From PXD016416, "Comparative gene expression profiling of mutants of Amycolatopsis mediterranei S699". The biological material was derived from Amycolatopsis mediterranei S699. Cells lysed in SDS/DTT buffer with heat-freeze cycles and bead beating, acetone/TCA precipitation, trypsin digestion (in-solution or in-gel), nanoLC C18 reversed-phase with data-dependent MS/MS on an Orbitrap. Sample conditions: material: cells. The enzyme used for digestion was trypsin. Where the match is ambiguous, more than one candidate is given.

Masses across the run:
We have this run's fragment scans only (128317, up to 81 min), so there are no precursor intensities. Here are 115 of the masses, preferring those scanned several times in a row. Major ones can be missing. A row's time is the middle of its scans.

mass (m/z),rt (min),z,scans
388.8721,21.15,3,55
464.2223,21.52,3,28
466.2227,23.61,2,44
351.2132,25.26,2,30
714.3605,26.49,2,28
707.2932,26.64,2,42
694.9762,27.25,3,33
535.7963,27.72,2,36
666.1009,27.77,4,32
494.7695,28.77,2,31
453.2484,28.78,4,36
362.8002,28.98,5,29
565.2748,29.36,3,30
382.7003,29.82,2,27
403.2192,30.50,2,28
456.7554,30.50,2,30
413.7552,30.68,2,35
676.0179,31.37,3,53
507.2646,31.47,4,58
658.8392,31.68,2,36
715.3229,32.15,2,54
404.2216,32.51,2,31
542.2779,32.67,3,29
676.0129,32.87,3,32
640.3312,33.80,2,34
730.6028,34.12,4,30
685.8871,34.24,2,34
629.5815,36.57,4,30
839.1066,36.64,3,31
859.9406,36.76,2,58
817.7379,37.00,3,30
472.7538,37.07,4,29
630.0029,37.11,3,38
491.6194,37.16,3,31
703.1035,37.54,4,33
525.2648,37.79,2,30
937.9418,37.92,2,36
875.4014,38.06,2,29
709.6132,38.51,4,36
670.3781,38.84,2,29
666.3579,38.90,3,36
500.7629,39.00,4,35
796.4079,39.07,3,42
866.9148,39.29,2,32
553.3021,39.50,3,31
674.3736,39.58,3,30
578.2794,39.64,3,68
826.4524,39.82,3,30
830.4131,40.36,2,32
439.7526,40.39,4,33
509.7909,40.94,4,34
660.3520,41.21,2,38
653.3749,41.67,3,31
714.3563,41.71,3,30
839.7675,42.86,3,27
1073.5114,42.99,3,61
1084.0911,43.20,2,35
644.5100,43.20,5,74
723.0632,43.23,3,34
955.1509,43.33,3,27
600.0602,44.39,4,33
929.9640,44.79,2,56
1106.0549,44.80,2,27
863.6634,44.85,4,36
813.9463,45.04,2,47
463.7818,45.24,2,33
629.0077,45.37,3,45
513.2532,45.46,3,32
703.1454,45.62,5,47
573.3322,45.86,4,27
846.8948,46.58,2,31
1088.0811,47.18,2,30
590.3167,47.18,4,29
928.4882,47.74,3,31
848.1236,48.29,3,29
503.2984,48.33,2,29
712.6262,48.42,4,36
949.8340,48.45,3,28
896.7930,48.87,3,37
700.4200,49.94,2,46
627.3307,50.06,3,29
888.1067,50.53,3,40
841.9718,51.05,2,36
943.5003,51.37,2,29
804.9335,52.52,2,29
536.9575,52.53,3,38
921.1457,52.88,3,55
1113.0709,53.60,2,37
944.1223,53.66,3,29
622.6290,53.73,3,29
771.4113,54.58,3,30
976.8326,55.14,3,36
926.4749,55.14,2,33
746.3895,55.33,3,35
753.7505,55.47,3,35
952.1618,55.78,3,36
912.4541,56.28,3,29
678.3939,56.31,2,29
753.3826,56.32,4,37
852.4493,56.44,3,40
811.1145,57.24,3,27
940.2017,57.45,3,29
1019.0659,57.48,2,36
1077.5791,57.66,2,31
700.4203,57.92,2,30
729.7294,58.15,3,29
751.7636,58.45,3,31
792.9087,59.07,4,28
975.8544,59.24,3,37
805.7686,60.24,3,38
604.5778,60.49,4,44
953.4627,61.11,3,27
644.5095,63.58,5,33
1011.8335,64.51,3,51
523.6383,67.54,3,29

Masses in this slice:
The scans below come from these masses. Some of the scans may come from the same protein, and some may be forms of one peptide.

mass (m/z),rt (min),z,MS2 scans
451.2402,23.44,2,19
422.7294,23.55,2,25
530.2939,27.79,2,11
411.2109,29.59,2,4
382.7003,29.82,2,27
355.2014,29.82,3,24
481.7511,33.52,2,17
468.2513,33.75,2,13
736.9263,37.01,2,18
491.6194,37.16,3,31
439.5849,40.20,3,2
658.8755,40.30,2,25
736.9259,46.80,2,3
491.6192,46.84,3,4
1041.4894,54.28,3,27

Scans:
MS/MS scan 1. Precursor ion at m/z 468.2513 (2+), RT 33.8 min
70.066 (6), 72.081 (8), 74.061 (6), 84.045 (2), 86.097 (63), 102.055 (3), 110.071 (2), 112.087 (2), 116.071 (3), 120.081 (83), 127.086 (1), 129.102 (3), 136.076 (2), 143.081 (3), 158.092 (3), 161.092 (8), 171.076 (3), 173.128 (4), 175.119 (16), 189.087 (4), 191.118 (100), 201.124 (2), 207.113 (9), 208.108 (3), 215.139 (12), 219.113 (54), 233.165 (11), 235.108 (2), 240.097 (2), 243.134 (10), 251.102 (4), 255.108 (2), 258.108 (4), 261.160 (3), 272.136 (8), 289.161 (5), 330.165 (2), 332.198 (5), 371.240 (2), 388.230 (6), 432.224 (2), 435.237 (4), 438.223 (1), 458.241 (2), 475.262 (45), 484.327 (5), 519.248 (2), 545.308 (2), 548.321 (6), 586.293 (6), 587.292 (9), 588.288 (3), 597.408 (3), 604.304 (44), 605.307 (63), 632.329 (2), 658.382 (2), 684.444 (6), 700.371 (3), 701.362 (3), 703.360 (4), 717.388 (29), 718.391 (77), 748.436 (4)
Candidate: AFLESVNR (confidence 99%)
Ion assignments: {"191.118": "a2", "120.081": "immonium F", "86.097": "immonium L/I", "219.113": "b2", "475.262": "y4", "604.304": "y5", "717.388": "y6", "175.119": "y1", "215.139": "internal LE-CO", "233.165": "internal FL-CO", "243.134": "internal LE", "72.081": "immonium V", "272.136": "y2-NH3", "388.230": "y3", "586.293": "y5-H2O", "289.161": "y2", "332.198": "b3", "261.160": "internal FL", "102.055": "immonium E", "158.092": "y1-NH3", "330.165": "internal LES", "84.045": "immonium E-H2O", "112.087": "immonium R-NH3"}

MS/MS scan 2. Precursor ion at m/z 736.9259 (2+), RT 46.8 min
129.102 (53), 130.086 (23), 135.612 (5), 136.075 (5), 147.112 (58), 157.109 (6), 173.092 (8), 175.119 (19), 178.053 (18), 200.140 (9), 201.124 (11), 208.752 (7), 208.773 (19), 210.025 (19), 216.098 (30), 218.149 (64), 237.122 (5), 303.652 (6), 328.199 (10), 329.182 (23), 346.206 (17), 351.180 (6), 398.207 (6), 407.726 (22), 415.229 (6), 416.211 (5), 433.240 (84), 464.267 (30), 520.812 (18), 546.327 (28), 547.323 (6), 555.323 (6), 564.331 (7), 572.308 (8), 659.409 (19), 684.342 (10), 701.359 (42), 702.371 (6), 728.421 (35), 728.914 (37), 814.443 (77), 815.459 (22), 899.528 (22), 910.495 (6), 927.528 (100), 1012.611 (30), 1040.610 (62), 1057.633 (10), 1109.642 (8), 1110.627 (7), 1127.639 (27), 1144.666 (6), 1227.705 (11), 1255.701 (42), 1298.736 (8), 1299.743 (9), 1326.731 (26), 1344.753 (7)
Candidate: RSQTVEIIISQAK (confidence 99%)
Ion assignments: {"927.528": "b8", "433.240": "y4", "814.443": "b7", "218.149": "y2", "1040.610": "b9", "147.112": "y1", "129.102": "y1-H2O", "1255.701": "b11", "701.359": "b6", "728.421": "parent-NH3 2+", "464.267": "b8 2+", "216.098": "internal SQ", "1012.611": "a9", "546.327": "y5", "1127.639": "b10", "1326.731": "b12", "329.182": "y3-NH3", "130.086": "y1-NH3", "899.528": "a8", "407.726": "b7 2+", "659.409": "y6", "520.812": "b9 2+", "346.206": "y3", "201.124": "y2-NH3", "1227.705": "a11", "328.199": "y3-H2O", "684.342": "b6-NH3", "1299.743": "y12-H2O M+1", "200.140": "y2-H2O", "1298.736": "y12-H2O", "1109.642": "b10-H2O", "572.308": "b5", "564.331": "b10 2+", "1110.627": "b10-NH3", "555.323": "b10-H2O 2+", "910.495": "b8-NH3", "415.229": "y4-H2O", "351.180": "b6 2+", "416.211": "y4-NH3"}

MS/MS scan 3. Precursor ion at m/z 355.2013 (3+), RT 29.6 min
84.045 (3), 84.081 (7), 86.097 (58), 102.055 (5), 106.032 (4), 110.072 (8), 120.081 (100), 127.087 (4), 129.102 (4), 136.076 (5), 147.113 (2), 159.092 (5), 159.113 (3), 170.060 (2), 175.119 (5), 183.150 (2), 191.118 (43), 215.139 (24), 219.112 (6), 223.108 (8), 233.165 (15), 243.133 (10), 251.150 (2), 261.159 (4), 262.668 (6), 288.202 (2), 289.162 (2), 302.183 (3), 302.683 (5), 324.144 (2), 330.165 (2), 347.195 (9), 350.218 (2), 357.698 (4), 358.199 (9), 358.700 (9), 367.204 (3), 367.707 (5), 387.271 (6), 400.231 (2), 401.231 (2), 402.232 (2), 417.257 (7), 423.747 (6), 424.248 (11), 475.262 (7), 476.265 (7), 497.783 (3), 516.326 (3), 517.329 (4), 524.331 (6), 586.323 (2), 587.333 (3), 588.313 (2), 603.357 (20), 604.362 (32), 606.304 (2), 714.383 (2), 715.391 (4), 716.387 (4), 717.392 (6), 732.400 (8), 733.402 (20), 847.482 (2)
Compared with scan 1, the neutral mass is about 128.09 Da heavier. Shared peaks include that scan's b2. Shifted by that mass: scan 1's y2 to 417.257 (y3 here), y3 to 516.326 (y4 here), y4 to 603.357 (y5 here), y5 to 732.400 (y6 here).
Candidate: AFLESVNRK (confidence 99%)
Ion assignments: {"120.081": "immonium F", "86.097": "immonium L/I", "191.118": "a2", "215.139": "internal LE-CO", "603.357": "y5", "233.165": "internal FL-CO", "243.133": "internal LE", "732.400": "y6", "417.257": "y3", "84.081": "immonium K-NH3", "219.112": "b2", "102.055": "immonium E", "129.102": "y1-H2O", "261.159": "internal FL", "357.698": "y6-H2O 2+", "516.326": "y4", "302.183": "y5 2+", "84.045": "immonium E-H2O", "400.231": "y3-NH3", "147.113": "y1", "714.383": "y6-H2O", "330.165": "internal LES"}

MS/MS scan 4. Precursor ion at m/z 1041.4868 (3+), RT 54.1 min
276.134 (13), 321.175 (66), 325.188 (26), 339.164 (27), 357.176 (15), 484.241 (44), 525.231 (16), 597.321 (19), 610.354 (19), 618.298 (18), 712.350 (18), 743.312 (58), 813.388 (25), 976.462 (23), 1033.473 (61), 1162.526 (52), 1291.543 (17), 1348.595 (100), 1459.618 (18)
Candidate: EVQADAEPLNSVVFFQGEEGYTDLYSSK (confidence 90%)
Ion assignments: {"1348.595": "y12", "321.175": "y3", "1033.473": "y9", "743.312": "b7", "1162.526": "y10", "484.241": "y4", "339.164": "b3-H2O", "325.188": "internal PLN", "813.388": "y7", "976.462": "y8", "610.354": "internal PLNSVV", "597.321": "y5", "1459.618": "y13-NH3", "712.350": "y6", "1291.543": "y11", "525.231": "b5-H2O", "357.176": "b3", "276.134": "internal FQ"}

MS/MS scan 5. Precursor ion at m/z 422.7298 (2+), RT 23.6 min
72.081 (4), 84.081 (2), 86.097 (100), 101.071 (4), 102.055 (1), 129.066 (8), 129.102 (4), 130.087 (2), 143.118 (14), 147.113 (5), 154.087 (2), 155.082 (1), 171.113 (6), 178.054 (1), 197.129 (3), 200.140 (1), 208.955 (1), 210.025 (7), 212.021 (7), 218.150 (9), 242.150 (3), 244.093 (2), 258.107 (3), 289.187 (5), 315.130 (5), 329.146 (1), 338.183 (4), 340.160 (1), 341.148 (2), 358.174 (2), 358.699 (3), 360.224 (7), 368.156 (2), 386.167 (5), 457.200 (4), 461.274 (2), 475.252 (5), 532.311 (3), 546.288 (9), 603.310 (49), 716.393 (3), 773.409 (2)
Candidate: AGLGADAAAK (confidence 99%)
Ion assignments: {"86.097": "immonium L/I", "603.310": "y7", "143.118": "internal GL-CO", "218.150": "y2", "546.288": "y6", "129.066": "b2", "360.224": "y4", "171.113": "internal GL", "147.113": "y1", "289.187": "y3", "475.252": "y5", "315.130": "internal GADA", "101.071": "a2", "129.102": "y1-H2O", "258.107": "internal ADA", "242.150": "b3", "358.699": "y8 2+", "716.393": "y8", "773.409": "y9", "130.087": "y1-NH3", "84.081": "immonium K-NH3", "244.093": "internal GAD", "329.146": "internal ADAA", "200.140": "y2-H2O"}

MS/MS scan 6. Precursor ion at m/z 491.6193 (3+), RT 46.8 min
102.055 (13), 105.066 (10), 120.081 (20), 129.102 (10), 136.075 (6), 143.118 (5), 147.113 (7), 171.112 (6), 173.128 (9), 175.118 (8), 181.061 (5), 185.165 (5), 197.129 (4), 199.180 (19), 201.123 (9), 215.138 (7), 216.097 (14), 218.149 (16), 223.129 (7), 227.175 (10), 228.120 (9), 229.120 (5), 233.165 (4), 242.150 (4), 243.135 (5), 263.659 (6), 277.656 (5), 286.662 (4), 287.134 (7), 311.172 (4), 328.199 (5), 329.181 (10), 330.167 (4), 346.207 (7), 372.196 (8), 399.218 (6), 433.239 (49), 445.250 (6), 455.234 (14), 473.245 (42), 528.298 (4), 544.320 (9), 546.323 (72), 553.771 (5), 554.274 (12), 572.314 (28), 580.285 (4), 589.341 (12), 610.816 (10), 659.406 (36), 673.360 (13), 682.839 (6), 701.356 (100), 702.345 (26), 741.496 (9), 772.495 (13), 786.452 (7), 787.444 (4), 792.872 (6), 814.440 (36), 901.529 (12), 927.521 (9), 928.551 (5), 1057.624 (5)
The same neutral mass as scan 2, in a different charge state and at about the same time. Recurring here: scan 2's b7, b8, y1, y2, y3, y4, y5 and y6.
Candidate: RSQTVEIIISQAK (confidence 99%)
Ion assignments: {"701.356": "b6", "546.323": "y5", "433.239": "y4", "473.245": "b4", "659.406": "y6", "814.440": "b7", "572.314": "b5", "199.180": "internal II-CO", "218.149": "y2", "455.234": "b4-H2O", "216.097": "internal SQ", "772.495": "y7", "102.055": "immonium E", "673.360": "a6", "901.529": "y8", "329.181": "y3-NH3", "129.102": "y1-H2O", "227.175": "internal II", "228.120": "b4-H2O 2+", "927.521": "b8", "544.320": "a5", "201.123": "y2-NH3", "372.196": "b3", "215.138": "internal EI-CO", "287.134": "internal SQA", "346.207": "y3", "147.113": "y1", "445.250": "a4", "243.135": "internal EI", "328.199": "y3-H2O", "229.120": "internal VE", "277.656": "b5-H2O 2+", "286.662": "b5 2+", "330.167": "internal TVE"}

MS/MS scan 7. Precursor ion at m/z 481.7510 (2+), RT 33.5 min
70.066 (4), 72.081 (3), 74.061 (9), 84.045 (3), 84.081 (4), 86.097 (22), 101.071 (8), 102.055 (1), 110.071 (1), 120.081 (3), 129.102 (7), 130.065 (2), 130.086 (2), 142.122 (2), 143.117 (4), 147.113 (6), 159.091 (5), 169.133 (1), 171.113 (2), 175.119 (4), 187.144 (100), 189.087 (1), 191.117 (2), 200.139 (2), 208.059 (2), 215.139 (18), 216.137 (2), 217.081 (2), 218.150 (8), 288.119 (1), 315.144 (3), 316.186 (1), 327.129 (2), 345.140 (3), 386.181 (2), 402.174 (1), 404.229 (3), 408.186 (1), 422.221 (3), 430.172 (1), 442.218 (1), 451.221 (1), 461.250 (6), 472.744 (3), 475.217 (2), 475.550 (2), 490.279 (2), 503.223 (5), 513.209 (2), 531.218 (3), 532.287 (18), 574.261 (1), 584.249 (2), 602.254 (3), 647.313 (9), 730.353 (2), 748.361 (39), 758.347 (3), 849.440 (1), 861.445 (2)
Candidate: TLTDAGWAK (confidence 99%)
Ion assignments: {"187.144": "a2", "748.361": "y7", "86.097": "immonium L/I", "532.287": "y5", "215.139": "b2", "647.313": "y6", "74.061": "a1", "218.150": "y2", "129.102": "y1-H2O", "147.113": "y1", "461.250": "y4", "159.091": "immonium W", "84.081": "immonium K-NH3", "345.140": "internal TDAG", "404.229": "y3", "315.144": "internal AGW", "472.744": "parent-H2O 2+", "422.221": "y8-H2O 2+", "130.086": "y1-NH3", "861.445": "y8", "217.081": "internal TD", "730.353": "y7-H2O", "200.139": "y2-H2O", "386.181": "internal AGWA", "288.119": "internal TDA", "189.087": "internal TD-CO", "316.186": "b3", "430.172": "internal DAGW"}

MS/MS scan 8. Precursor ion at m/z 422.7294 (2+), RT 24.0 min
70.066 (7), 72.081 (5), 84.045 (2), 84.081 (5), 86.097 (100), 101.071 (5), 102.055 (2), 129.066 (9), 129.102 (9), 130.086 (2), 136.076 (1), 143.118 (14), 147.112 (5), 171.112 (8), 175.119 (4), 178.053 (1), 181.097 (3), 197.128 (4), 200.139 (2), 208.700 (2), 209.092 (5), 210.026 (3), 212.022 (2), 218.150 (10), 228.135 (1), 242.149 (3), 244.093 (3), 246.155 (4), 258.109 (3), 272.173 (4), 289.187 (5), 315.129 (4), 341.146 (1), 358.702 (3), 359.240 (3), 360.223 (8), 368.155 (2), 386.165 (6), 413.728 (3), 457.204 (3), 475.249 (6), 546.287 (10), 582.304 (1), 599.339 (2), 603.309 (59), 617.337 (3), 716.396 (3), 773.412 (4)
Same precursor as scan 5 and at about the same time. The peaks in common include scan 5's y3, y4, y5, y6, y7, y8, y8 2+ and y9.
Candidate: AGLGADAAAK (confidence 99%)
Ion assignments: {"86.097": "immonium L/I", "603.309": "y7", "143.118": "internal GL-CO", "218.150": "y2", "546.287": "y6", "129.066": "b2", "129.102": "y1-H2O", "171.112": "internal GL", "360.223": "y4", "475.249": "y5", "101.071": "a2", "289.187": "y3", "84.081": "immonium K-NH3", "147.112": "y1", "315.129": "internal GADA", "773.412": "y9", "716.396": "y8", "242.149": "b3", "358.702": "y8 2+", "258.109": "internal ADA", "413.728": "parent-H2O 2+", "244.093": "internal GAD", "130.086": "y1-NH3", "200.139": "y2-H2O", "228.135": "internal GLG"}

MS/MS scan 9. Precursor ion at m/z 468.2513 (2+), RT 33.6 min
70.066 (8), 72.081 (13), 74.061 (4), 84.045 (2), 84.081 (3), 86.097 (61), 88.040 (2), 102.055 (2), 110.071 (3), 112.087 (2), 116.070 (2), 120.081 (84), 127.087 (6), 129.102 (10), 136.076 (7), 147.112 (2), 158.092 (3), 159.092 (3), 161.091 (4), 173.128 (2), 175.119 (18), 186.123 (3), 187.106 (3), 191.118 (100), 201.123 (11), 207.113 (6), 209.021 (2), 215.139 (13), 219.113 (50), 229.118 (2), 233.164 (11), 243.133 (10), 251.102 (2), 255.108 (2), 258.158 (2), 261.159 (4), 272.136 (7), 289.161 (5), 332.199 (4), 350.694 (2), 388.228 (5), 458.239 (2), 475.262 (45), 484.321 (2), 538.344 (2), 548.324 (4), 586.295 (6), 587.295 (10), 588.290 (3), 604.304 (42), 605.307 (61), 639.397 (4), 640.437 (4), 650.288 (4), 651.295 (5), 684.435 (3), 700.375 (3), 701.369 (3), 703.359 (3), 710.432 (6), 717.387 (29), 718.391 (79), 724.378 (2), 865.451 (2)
Same precursor as scan 1 and at about the same time. Shared peaks include that scan's b2, b3, y1, y2, y3, y4, y5 and y6.
Candidate: AFLESVNR (confidence 99%)
Ion assignments: {"191.118": "a2", "120.081": "immonium F", "86.097": "immonium L/I", "219.113": "b2", "475.262": "y4", "604.304": "y5", "717.387": "y6", "175.119": "y1", "72.081": "immonium V", "215.139": "internal LE-CO", "233.164": "internal FL-CO", "243.133": "internal LE", "272.136": "y2-NH3", "586.295": "y5-H2O", "388.228": "y3", "289.161": "y2", "261.159": "internal FL", "332.199": "b3", "187.106": "internal SV", "158.092": "y1-NH3", "458.239": "y4-NH3", "84.045": "immonium E-H2O", "102.055": "immonium E", "112.087": "immonium R-NH3"}

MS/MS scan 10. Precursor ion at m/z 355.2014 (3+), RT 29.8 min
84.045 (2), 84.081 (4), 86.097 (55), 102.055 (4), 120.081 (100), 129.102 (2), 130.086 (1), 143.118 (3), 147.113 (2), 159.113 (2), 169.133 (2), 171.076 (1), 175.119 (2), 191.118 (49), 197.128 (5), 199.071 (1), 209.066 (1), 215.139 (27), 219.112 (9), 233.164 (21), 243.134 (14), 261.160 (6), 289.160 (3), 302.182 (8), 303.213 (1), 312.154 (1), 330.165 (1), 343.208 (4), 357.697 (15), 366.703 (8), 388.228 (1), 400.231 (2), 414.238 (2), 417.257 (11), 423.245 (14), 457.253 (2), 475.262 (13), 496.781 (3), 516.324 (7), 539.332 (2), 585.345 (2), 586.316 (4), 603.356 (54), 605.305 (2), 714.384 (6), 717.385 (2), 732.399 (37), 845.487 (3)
The same precursor as scan 3 and at about the same time. Recurring here: that scan's b2, y1, y3, y4, y5, y5 2+ and y6.
Candidate: AFLESVNRK (confidence 99%)
Ion assignments: {"120.081": "immonium F", "86.097": "immonium L/I", "603.356": "y5", "191.118": "a2", "732.399": "y6", "215.139": "internal LE-CO", "233.164": "internal FL-CO", "357.697": "y6-H2O 2+", "423.245": "y7 2+", "243.134": "internal LE", "417.257": "y3", "219.112": "b2", "366.703": "y6 2+", "302.182": "y5 2+", "516.324": "y4", "261.160": "internal FL", "714.384": "y6-H2O", "102.055": "immonium E", "84.081": "immonium K-NH3", "496.781": "y8 2+", "845.487": "y7", "400.231": "y3-NH3", "129.102": "y1-H2O", "147.113": "y1", "585.345": "y5-H2O", "457.253": "internal SVNR", "84.045": "immonium E-H2O", "414.238": "y7-H2O 2+", "330.165": "internal LES", "130.086": "y1-NH3", "303.213": "y2", "312.154": "internal LES-H2O"}

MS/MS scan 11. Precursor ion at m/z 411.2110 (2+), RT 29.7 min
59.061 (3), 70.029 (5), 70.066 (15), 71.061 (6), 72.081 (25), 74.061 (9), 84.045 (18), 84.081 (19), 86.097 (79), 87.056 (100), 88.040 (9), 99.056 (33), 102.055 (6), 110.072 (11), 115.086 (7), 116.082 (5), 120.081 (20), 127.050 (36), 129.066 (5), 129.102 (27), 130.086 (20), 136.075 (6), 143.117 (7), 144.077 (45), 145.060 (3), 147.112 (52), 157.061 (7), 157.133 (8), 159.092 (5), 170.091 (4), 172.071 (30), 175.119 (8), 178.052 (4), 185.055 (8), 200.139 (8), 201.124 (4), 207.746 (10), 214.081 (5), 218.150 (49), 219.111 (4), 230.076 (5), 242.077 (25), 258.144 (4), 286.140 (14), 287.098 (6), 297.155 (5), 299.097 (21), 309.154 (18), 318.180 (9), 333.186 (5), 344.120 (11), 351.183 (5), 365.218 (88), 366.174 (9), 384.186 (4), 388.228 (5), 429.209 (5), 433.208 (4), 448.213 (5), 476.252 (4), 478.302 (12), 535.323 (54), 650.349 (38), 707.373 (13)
Candidate: (cam)-GGDGIFAK (confidence 85%)
Ion assignments: {"87.056": "a1", "365.218": "y3", "86.097": "immonium L/I", "535.323": "y5", "147.112": "y1", "218.150": "y2", "144.077": "a2", "650.349": "y6", "172.071": "b2", "129.102": "y1-H2O", "120.081": "immonium F", "130.086": "y1-NH3", "84.081": "immonium K-NH3", "286.140": "internal DGI", "707.373": "y7", "478.302": "y4", "344.120": "b4", "88.040": "immonium D", "318.180": "internal GIF", "200.139": "y2-H2O", "287.098": "b3", "230.076": "internal GDG", "219.111": "internal FA", "433.208": "internal DGIF", "201.124": "y2-NH3"}

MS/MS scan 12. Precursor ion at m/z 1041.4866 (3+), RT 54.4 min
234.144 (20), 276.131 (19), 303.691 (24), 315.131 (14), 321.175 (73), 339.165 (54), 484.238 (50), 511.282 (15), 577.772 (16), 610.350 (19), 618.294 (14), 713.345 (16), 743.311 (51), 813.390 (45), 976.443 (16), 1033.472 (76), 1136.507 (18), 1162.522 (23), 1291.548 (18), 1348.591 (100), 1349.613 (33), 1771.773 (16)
The same precursor as scan 4 and at about the same time. Recurring here: scan 4's y3, y4, y7, y8, y9, y10, y11 and y12.
Candidate: EVQADAEPLNSVVFFQGEEGYTDLYSSK (confidence 90%)
Ion assignments: {"1348.591": "y12", "1033.472": "y9", "321.175": "y3", "339.165": "b3-H2O", "743.311": "b7", "484.238": "y4", "813.390": "y7", "1162.522": "y10", "234.144": "y2", "276.131": "internal FQ", "610.350": "internal PLNSVV", "1136.507": "b11-H2O", "1291.548": "y11", "976.443": "y8", "511.282": "internal PLNSV"}

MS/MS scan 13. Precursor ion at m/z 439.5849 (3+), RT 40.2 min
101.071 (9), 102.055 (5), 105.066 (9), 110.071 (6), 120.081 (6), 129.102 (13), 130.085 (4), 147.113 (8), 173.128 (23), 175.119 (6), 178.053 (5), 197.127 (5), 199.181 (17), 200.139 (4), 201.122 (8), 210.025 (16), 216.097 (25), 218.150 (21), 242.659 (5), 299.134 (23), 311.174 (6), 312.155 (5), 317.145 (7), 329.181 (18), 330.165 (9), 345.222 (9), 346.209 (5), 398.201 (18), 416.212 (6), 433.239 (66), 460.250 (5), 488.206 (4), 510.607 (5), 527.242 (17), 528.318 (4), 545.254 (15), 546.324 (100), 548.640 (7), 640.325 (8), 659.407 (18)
Against scan 6, the neutral mass is about 156.10 Da lighter. Recurring here: scan 6's y1, y2, y3, y4, y5 and y6. Moved by the same mass: that scan's b3 to 216.097 (b2 here), b4 to 317.145 (b3 here), b5 to 416.212 (b4 here), b6 to 545.254 (b5 here).
Candidate: SQTVEIIISQAK (confidence 99%)
Ion assignments: {"546.324": "y5", "433.239": "y4", "216.097": "b2", "299.134": "b3-H2O", "218.150": "y2", "329.181": "y3-NH3", "659.407": "y6", "398.201": "b4-H2O", "527.242": "b5-H2O", "545.254": "b5", "129.102": "y1-H2O", "330.165": "internal TVE", "101.071": "immonium Q", "201.122": "y2-NH3", "147.113": "y1", "640.325": "b6-H2O", "317.145": "b3", "416.212": "b4", "102.055": "immonium E", "312.155": "internal TVE-H2O", "346.209": "y3", "528.318": "y5-H2O", "130.085": "y1-NH3", "200.139": "y2-H2O"}

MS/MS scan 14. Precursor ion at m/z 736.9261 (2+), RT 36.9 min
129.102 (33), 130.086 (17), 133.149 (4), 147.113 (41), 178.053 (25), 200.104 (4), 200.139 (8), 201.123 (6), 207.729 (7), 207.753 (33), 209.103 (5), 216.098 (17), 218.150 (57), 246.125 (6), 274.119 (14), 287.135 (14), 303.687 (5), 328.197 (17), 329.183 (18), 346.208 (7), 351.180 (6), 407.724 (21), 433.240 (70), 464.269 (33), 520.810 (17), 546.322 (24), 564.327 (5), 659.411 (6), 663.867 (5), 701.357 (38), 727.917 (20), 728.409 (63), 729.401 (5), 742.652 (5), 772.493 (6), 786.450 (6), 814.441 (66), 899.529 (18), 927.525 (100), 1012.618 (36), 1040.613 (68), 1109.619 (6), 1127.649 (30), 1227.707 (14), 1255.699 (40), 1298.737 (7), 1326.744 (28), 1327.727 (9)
Same precursor as scan 2, but 10 min earlier. Shared peaks include scan 2's b11, b12, y1, y2, y3, y4, y5 and y6.
Candidate: RSQTVEIIISQAK (confidence 99%)
Ion assignments: {"927.525": "b8", "433.240": "y4", "1040.613": "b9", "814.441": "b7", "728.409": "parent-NH3 2+", "218.150": "y2", "147.113": "y1", "1255.699": "b11", "701.357": "b6", "1012.618": "a9", "464.269": "b8 2+", "129.102": "y1-H2O", "1127.649": "b10", "1326.744": "b12", "546.322": "y5", "407.724": "b7 2+", "727.917": "parent-H2O 2+", "899.529": "a8", "329.183": "y3-NH3", "216.098": "internal SQ", "520.810": "b9 2+", "328.197": "y3-H2O", "130.086": "y1-NH3", "1227.707": "a11", "287.135": "internal SQA", "200.139": "y2-H2O", "1298.737": "y12-H2O", "346.208": "y3", "772.493": "y7", "201.123": "y2-NH3", "1109.619": "b10-H2O", "659.411": "y6", "786.450": "a7", "351.180": "b6 2+", "663.867": "b12 2+", "564.327": "b10 2+", "200.104": "internal QA"}

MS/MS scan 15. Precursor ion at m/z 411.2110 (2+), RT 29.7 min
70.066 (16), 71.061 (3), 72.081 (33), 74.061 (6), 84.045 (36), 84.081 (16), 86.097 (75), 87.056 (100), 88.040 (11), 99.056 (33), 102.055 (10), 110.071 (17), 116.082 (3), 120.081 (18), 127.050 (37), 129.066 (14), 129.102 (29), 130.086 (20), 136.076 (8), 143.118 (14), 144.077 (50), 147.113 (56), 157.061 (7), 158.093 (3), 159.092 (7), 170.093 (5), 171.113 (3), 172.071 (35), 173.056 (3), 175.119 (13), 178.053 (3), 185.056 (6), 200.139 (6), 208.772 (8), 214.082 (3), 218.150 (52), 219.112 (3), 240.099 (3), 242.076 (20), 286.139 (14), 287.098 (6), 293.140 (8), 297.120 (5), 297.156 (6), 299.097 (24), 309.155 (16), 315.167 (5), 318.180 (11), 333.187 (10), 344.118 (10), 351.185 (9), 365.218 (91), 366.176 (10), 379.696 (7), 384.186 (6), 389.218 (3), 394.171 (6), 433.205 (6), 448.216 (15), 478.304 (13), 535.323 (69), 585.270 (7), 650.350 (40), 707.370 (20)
The same precursor as scan 11 and at about the same time. Recurring here: that scan's b4, y1, y2, y3, y4, y5, y6 and y7.
Candidate: (cam)-GGDGIFAK (confidence 85%)
Ion assignments: {"87.056": "a1", "365.218": "y3", "86.097": "immonium L/I", "535.323": "y5", "147.113": "y1", "218.150": "y2", "144.077": "a2", "650.350": "y6", "172.071": "b2", "129.102": "y1-H2O", "707.370": "y7", "130.086": "y1-NH3", "120.081": "immonium F", "84.081": "immonium K-NH3", "143.118": "internal GI-CO", "286.139": "internal DGI", "478.304": "y4", "318.180": "internal GIF", "88.040": "immonium D", "344.118": "b4", "200.139": "y2-H2O", "433.205": "internal DGIF", "287.098": "b3", "171.113": "internal GI", "173.056": "internal GD", "389.218": "internal GIFA", "219.112": "internal FA"}

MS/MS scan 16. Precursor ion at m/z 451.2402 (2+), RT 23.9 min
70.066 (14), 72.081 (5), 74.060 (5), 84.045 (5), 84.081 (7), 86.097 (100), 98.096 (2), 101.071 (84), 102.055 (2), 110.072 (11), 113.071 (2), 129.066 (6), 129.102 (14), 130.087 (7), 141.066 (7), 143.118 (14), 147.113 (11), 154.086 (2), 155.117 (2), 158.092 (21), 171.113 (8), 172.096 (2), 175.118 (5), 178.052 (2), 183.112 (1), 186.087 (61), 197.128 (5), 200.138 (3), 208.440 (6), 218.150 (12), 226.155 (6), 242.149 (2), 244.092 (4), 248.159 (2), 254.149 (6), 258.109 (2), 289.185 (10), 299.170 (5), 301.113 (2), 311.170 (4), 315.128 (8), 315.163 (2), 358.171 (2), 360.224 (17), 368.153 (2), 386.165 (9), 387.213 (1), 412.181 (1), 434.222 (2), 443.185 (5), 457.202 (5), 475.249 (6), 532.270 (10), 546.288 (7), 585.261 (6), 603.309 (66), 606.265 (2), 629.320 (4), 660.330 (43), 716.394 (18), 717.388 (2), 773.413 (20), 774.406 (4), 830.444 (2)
Compared with scan 5, this peptide measures about 57.02 Da heavier. Shared peaks include that scan's y2, y3, y4, y5, y6, y7, y8 and y9. Moved by the same mass, divided by the ion's charge: scan 5's b2 to 186.087, b3 to 299.170, y8 2+ to 387.213 (y9 2+ here).
Candidate: (cam)-AGLGADAAAK (confidence 70%)
Ion assignments: {"86.097": "immonium L/I", "101.071": "a1", "603.309": "y7", "186.087": "b2", "158.092": "a2", "773.413": "y9", "716.394": "y8", "360.224": "y4", "143.118": "internal GL-CO", "129.102": "y1-H2O", "218.150": "y2", "147.113": "y1", "289.185": "y3", "171.113": "internal GL", "315.128": "internal GADA", "546.288": "y6", "130.087": "y1-NH3", "84.081": "immonium K-NH3", "475.249": "y5", "129.066": "b1", "299.170": "b3", "244.092": "internal GAD", "200.138": "y2-H2O", "242.149": "internal LGA", "258.109": "internal ADA", "387.213": "y9 2+"}

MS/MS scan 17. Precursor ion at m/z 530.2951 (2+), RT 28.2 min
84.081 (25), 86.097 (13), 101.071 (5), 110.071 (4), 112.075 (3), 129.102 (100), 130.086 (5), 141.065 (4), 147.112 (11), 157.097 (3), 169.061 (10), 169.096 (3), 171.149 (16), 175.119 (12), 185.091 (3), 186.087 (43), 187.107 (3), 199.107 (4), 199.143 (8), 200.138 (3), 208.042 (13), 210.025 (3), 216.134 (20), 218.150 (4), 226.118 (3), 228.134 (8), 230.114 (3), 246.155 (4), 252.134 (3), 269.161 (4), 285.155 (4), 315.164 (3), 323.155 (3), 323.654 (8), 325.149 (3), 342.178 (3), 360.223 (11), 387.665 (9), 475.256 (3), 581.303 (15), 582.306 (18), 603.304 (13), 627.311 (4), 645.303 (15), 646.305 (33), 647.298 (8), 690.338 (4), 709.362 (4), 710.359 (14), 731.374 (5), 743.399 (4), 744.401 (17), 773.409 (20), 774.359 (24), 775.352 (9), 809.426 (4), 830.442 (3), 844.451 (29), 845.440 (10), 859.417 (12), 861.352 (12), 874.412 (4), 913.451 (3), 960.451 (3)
Against scan 5, this peptide measures about 215.13 Da heavier. The peaks in common include that scan's y1, y2, y4, y7 and y9.
Candidate: SKAGLGADAAAK (confidence 99%)
Ion assignments: {"129.102": "y1-H2O", "844.451": "y10", "84.081": "immonium K-NH3", "216.134": "b2", "773.409": "y9", "603.304": "y7", "86.097": "immonium L/I", "147.112": "y1", "360.223": "y4", "228.134": "internal GLG", "130.086": "y1-NH3", "269.161": "b3-H2O", "218.150": "y2", "199.107": "b2-NH3", "200.138": "y2-H2O"}

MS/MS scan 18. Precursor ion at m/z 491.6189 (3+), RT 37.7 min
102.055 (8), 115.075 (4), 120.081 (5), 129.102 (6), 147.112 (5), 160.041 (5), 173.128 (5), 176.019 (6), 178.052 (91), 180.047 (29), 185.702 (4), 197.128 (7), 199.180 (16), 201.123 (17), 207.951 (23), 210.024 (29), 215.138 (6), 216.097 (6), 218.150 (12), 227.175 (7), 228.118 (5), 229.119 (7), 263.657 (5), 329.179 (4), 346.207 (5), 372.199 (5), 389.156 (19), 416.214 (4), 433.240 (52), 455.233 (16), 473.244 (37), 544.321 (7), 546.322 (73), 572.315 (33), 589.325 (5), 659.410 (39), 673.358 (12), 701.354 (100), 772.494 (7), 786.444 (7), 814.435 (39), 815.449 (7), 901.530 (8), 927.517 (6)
The same precursor as scan 6, but 9 min earlier. Recurring here: scan 6's y1, y2, y3, y4, y5, y6, y7 and y8.
Candidate: RSQTVEIIISQAK (confidence 99%)
Ion assignments: {"701.354": "b6", "546.322": "y5", "433.240": "y4", "659.410": "y6", "814.435": "b7", "473.244": "b4", "572.315": "b5", "201.123": "y2-NH3", "455.233": "b4-H2O", "199.180": "internal II-CO", "673.358": "a6", "218.150": "y2", "102.055": "immonium E", "901.530": "y8", "227.175": "internal II", "544.321": "a5", "772.494": "y7", "229.119": "internal VE", "786.444": "a7", "216.097": "internal SQ", "129.102": "y1-H2O", "927.517": "b8", "372.199": "b3", "228.118": "b4-H2O 2+", "346.207": "y3", "147.112": "y1", "329.179": "y3-NH3", "416.214": "y4-NH3"}

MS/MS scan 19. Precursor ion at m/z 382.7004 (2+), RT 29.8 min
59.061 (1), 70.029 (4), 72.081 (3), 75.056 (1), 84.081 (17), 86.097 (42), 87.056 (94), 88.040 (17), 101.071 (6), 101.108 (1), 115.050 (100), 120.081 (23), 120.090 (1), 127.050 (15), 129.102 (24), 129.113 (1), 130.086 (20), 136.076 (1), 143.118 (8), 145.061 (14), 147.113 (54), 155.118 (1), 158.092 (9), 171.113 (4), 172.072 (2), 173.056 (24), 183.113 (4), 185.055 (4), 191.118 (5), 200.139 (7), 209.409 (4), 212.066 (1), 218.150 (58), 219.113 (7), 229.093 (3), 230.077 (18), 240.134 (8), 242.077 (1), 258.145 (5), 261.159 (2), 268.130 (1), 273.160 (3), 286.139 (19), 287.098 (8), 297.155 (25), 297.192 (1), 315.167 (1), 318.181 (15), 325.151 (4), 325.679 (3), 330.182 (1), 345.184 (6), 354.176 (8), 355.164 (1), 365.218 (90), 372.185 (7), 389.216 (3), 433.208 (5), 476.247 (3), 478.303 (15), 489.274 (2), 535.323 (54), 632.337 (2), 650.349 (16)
Relative to scan 11, this peptide measures about 57.02 Da lighter. Shared peaks include that scan's y1, y2, y3, y4, y5 and y6. Shifted by that mass: that scan's b2 to 115.050, b3 to 230.077, b4 to 287.098.
Candidate: GGDGIFAK (confidence 99%)
Ion assignments: {"115.050": "b2", "87.056": "a2", "365.218": "y3", "218.150": "y2", "147.113": "y1", "535.323": "y5", "86.097": "immonium L/I", "129.102": "y1-H2O", "173.056": "internal GD", "120.081": "immonium F", "130.086": "y1-NH3", "286.139": "internal DGI", "230.077": "b3", "88.040": "immonium D", "84.081": "immonium K-NH3", "650.349": "y6", "478.303": "y4", "318.181": "internal GIF", "145.061": "internal GD-CO", "287.098": "b4", "143.118": "internal GI-CO", "200.139": "y2-H2O", "219.113": "internal FA", "345.184": "y7-H2O 2+", "191.118": "internal FA-CO", "433.208": "internal DGIF", "171.113": "internal GI", "325.679": "y6 2+", "389.216": "internal GIFA", "261.159": "internal IF", "632.337": "y6-H2O", "212.066": "b3-H2O", "101.108": "immonium K"}

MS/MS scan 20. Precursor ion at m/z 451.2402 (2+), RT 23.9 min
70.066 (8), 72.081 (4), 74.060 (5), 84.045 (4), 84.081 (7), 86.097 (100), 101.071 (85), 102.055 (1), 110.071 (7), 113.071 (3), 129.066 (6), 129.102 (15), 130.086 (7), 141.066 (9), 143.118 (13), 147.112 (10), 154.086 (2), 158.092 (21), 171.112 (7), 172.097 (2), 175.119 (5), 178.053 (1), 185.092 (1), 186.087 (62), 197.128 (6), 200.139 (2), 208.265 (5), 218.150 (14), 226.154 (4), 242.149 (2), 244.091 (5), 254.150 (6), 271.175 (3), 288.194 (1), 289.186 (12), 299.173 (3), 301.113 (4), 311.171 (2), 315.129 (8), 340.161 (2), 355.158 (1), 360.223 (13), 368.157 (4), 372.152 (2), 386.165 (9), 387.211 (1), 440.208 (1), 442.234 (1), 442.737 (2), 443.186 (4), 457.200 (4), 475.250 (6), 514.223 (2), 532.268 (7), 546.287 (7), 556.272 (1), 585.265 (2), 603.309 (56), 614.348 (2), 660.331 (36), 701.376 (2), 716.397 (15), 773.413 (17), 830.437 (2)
Relative to scan 5, this peptide measures about 57.02 Da heavier. Recurring here: scan 5's y2, y3, y4, y5, y6, y7, y8 and y9. Moved by the same mass, divided by the ion's charge: scan 5's b2 to 186.087, b3 to 299.173, y8 2+ to 387.211 (y9 2+ here).
Candidate: (cam)-AGLGADAAAK (confidence 65%) / AGLGAD(cam)AAAK (confidence 5%)
Ion assignments, assuming the first: {"86.097": "immonium L/I", "101.071": "a1", "186.087": "b2", "603.309": "y7", "158.092": "a2", "773.413": "y9", "129.102": "y1-H2O", "716.397": "y8", "218.150": "y2", "143.118": "internal GL-CO", "360.223": "y4", "289.186": "y3", "147.112": "y1", "315.129": "internal GADA", "84.081": "immonium K-NH3", "130.086": "y1-NH3", "171.112": "internal GL", "546.287": "y6", "129.066": "b1", "475.250": "y5", "244.091": "internal GAD", "271.175": "a3", "299.173": "b3", "242.149": "internal LGA", "200.139": "y2-H2O", "442.737": "parent-H2O 2+ M+1", "442.234": "parent-H2O 2+", "387.211": "y9 2+"}

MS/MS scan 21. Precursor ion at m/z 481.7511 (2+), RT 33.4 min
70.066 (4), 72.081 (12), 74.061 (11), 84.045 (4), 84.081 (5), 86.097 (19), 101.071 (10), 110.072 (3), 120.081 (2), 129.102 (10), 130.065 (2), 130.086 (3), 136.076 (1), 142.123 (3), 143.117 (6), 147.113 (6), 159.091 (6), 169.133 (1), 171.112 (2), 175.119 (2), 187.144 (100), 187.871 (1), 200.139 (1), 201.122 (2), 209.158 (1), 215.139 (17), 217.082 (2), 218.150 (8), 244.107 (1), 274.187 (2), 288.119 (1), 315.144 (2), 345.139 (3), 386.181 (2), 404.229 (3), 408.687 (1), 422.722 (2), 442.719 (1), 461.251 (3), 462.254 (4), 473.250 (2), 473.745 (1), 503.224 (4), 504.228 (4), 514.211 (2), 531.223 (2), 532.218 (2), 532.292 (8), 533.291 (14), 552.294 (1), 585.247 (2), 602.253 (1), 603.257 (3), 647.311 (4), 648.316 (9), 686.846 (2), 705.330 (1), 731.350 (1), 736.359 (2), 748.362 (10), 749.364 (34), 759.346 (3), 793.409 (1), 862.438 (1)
The same precursor as scan 7 and at about the same time. Shared peaks include scan 7's b2, y1, y2, y3, y4, y5, y6 and y7.
Candidate: TLTDAGWAK (confidence 99%)
Ion assignments: {"187.144": "a2", "86.097": "immonium L/I", "215.139": "b2", "74.061": "a1", "129.102": "y1-H2O", "748.362": "y7", "218.150": "y2", "532.292": "y5", "159.091": "immonium W", "147.113": "y1", "84.081": "immonium K-NH3", "647.311": "y6", "461.251": "y4", "404.229": "y3", "345.139": "internal TDAG", "130.086": "y1-NH3", "315.144": "internal AGW", "217.082": "internal TD", "201.122": "y2-NH3", "386.181": "internal AGWA", "244.107": "internal GW", "200.139": "y2-H2O", "288.119": "internal TDA"}

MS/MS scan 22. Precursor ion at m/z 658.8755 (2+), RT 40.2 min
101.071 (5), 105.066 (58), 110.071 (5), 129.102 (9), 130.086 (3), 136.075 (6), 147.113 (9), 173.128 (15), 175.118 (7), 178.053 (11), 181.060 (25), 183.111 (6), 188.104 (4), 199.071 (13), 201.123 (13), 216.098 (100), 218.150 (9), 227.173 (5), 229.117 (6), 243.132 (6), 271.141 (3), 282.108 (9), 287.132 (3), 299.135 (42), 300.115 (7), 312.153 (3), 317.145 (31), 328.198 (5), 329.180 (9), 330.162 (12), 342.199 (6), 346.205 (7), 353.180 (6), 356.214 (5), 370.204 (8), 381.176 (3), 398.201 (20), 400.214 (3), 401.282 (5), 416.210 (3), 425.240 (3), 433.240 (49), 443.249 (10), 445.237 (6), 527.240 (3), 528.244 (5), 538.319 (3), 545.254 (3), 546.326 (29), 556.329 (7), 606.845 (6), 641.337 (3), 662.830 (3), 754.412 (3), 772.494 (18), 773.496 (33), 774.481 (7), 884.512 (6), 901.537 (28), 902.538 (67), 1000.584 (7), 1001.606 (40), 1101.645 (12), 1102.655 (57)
The same neutral mass as scan 13, in a different charge state and at about the same time. The peaks in common include that scan's b3, b4, b5, y1, y2, y3, y4 and y5.
Candidate: SQTVEIIISQAK (confidence 99%)
Ion assignments: {"216.098": "b2", "433.240": "y4", "299.135": "b3-H2O", "317.145": "b3", "546.326": "y5", "901.537": "y8", "398.201": "b4-H2O", "772.494": "y7", "201.123": "y2-NH3", "199.071": "b2-NH3", "1101.645": "y10", "443.249": "internal TVEI", "147.113": "y1", "129.102": "y1-H2O", "218.150": "y2", "329.180": "y3-NH3", "346.205": "y3", "300.115": "b3-NH3", "1000.584": "y9", "243.132": "internal EI", "342.199": "internal VEI", "884.512": "b8", "229.117": "internal VE", "606.845": "y11-NH3 2+", "101.071": "immonium Q", "227.173": "internal II", "328.198": "y3-H2O", "188.104": "a2", "545.254": "b5", "416.210": "b4", "287.132": "internal SQA", "527.240": "b5-H2O", "754.412": "b7-NH3", "130.086": "y1-NH3"}

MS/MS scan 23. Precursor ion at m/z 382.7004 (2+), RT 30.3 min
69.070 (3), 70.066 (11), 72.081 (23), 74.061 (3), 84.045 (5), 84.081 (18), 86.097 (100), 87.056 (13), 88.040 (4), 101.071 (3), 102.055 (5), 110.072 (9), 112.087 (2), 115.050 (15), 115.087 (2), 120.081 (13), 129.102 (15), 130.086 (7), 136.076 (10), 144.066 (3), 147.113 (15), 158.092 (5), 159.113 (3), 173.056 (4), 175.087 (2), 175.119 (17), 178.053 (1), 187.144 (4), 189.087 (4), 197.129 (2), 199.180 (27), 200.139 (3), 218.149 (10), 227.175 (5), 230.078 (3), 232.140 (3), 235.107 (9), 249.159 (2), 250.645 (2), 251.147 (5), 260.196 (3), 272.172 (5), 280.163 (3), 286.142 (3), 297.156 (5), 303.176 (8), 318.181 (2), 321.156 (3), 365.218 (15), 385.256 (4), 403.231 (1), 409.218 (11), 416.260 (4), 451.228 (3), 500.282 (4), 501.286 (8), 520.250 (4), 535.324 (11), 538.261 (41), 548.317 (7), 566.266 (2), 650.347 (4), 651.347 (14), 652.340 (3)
Same precursor as scan 19. The peaks in common include scan 19's b2, b3, y1, y2, y3, y5 and y6.
Candidate: GGDGIFAK (confidence 99%)
Ion assignments: {"86.097": "immonium L/I", "84.081": "immonium K-NH3", "365.218": "y3", "115.050": "b2", "147.113": "y1", "129.102": "y1-H2O", "87.056": "a2", "120.081": "immonium F", "535.324": "y5", "218.149": "y2", "130.086": "y1-NH3", "88.040": "immonium D", "650.347": "y6", "200.139": "y2-H2O", "230.078": "b3", "318.181": "internal GIF"}

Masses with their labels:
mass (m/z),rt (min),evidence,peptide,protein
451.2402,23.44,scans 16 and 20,(cam)-AGLGADAAAK (uncertain),"Dipeptide/oligopeptide ABC transporter periplasmic protein (A0A9R0P5V1), if the peptide is right"
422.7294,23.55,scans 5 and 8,AGLGADAAAK,Dipeptide/oligopeptide ABC transporter periplasmic protein (A0A9R0P5V1)
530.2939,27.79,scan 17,SKAGLGADAAAK,Dipeptide/oligopeptide ABC transporter periplasmic protein (A0A9R0P5V1)
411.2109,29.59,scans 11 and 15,(cam)-GGDGIFAK,Dipeptide/oligopeptide ABC transporter periplasmic protein (A0A9R0P5V1)
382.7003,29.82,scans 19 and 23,GGDGIFAK,Dipeptide/oligopeptide ABC transporter periplasmic protein (A0A9R0P5V1)
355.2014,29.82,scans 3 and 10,AFLESVNRK,Dipeptide/oligopeptide ABC transporter periplasmic protein (A0A9R0P5V1)
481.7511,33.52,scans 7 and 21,TLTDAGWAK,Dipeptide/oligopeptide ABC transporter periplasmic protein (A0A9R0P5V1)
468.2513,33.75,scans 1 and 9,AFLESVNR,Dipeptide/oligopeptide ABC transporter periplasmic protein (A0A9R0P5V1)
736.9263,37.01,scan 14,RSQTVEIIISQAK,Dipeptide/oligopeptide ABC transporter periplasmic protein (A0A9R0P5V1)
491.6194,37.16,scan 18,RSQTVEIIISQAK,Dipeptide/oligopeptide ABC transporter periplasmic protein (A0A9R0P5V1)
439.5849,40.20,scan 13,SQTVEIIISQAK,Dipeptide/oligopeptide ABC transporter periplasmic protein (A0A9R0P5V1)
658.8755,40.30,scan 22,SQTVEIIISQAK,Dipeptide/oligopeptide ABC transporter periplasmic protein (A0A9R0P5V1)
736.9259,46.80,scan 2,RSQTVEIIISQAK,Dipeptide/oligopeptide ABC transporter periplasmic protein (A0A9R0P5V1)
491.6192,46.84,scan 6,RSQTVEIIISQAK,Dipeptide/oligopeptide ABC transporter periplasmic protein (A0A9R0P5V1)
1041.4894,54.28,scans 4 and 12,EVQADAEPLNSVVFFQGEEGYTDLYSSK,Dipeptide/oligopeptide ABC transporter periplasmic protein (A0A9R0P5V1)

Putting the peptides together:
- Scans 1, 2, 3, 4, 5, 6, 7, 8, 9, 10, 11, 12, 13, 14, 15, 17, 18, 19, 21, 22 and 23: 9 peptides of Dipeptide/oligopeptide ABC transporter periplasmic protein (RAM_41245, A0A9R0P5V1). These scans cover residues 360-368, 377-431 and 448-460 of its 594 residues. Scans 16 and 20 may belong here too.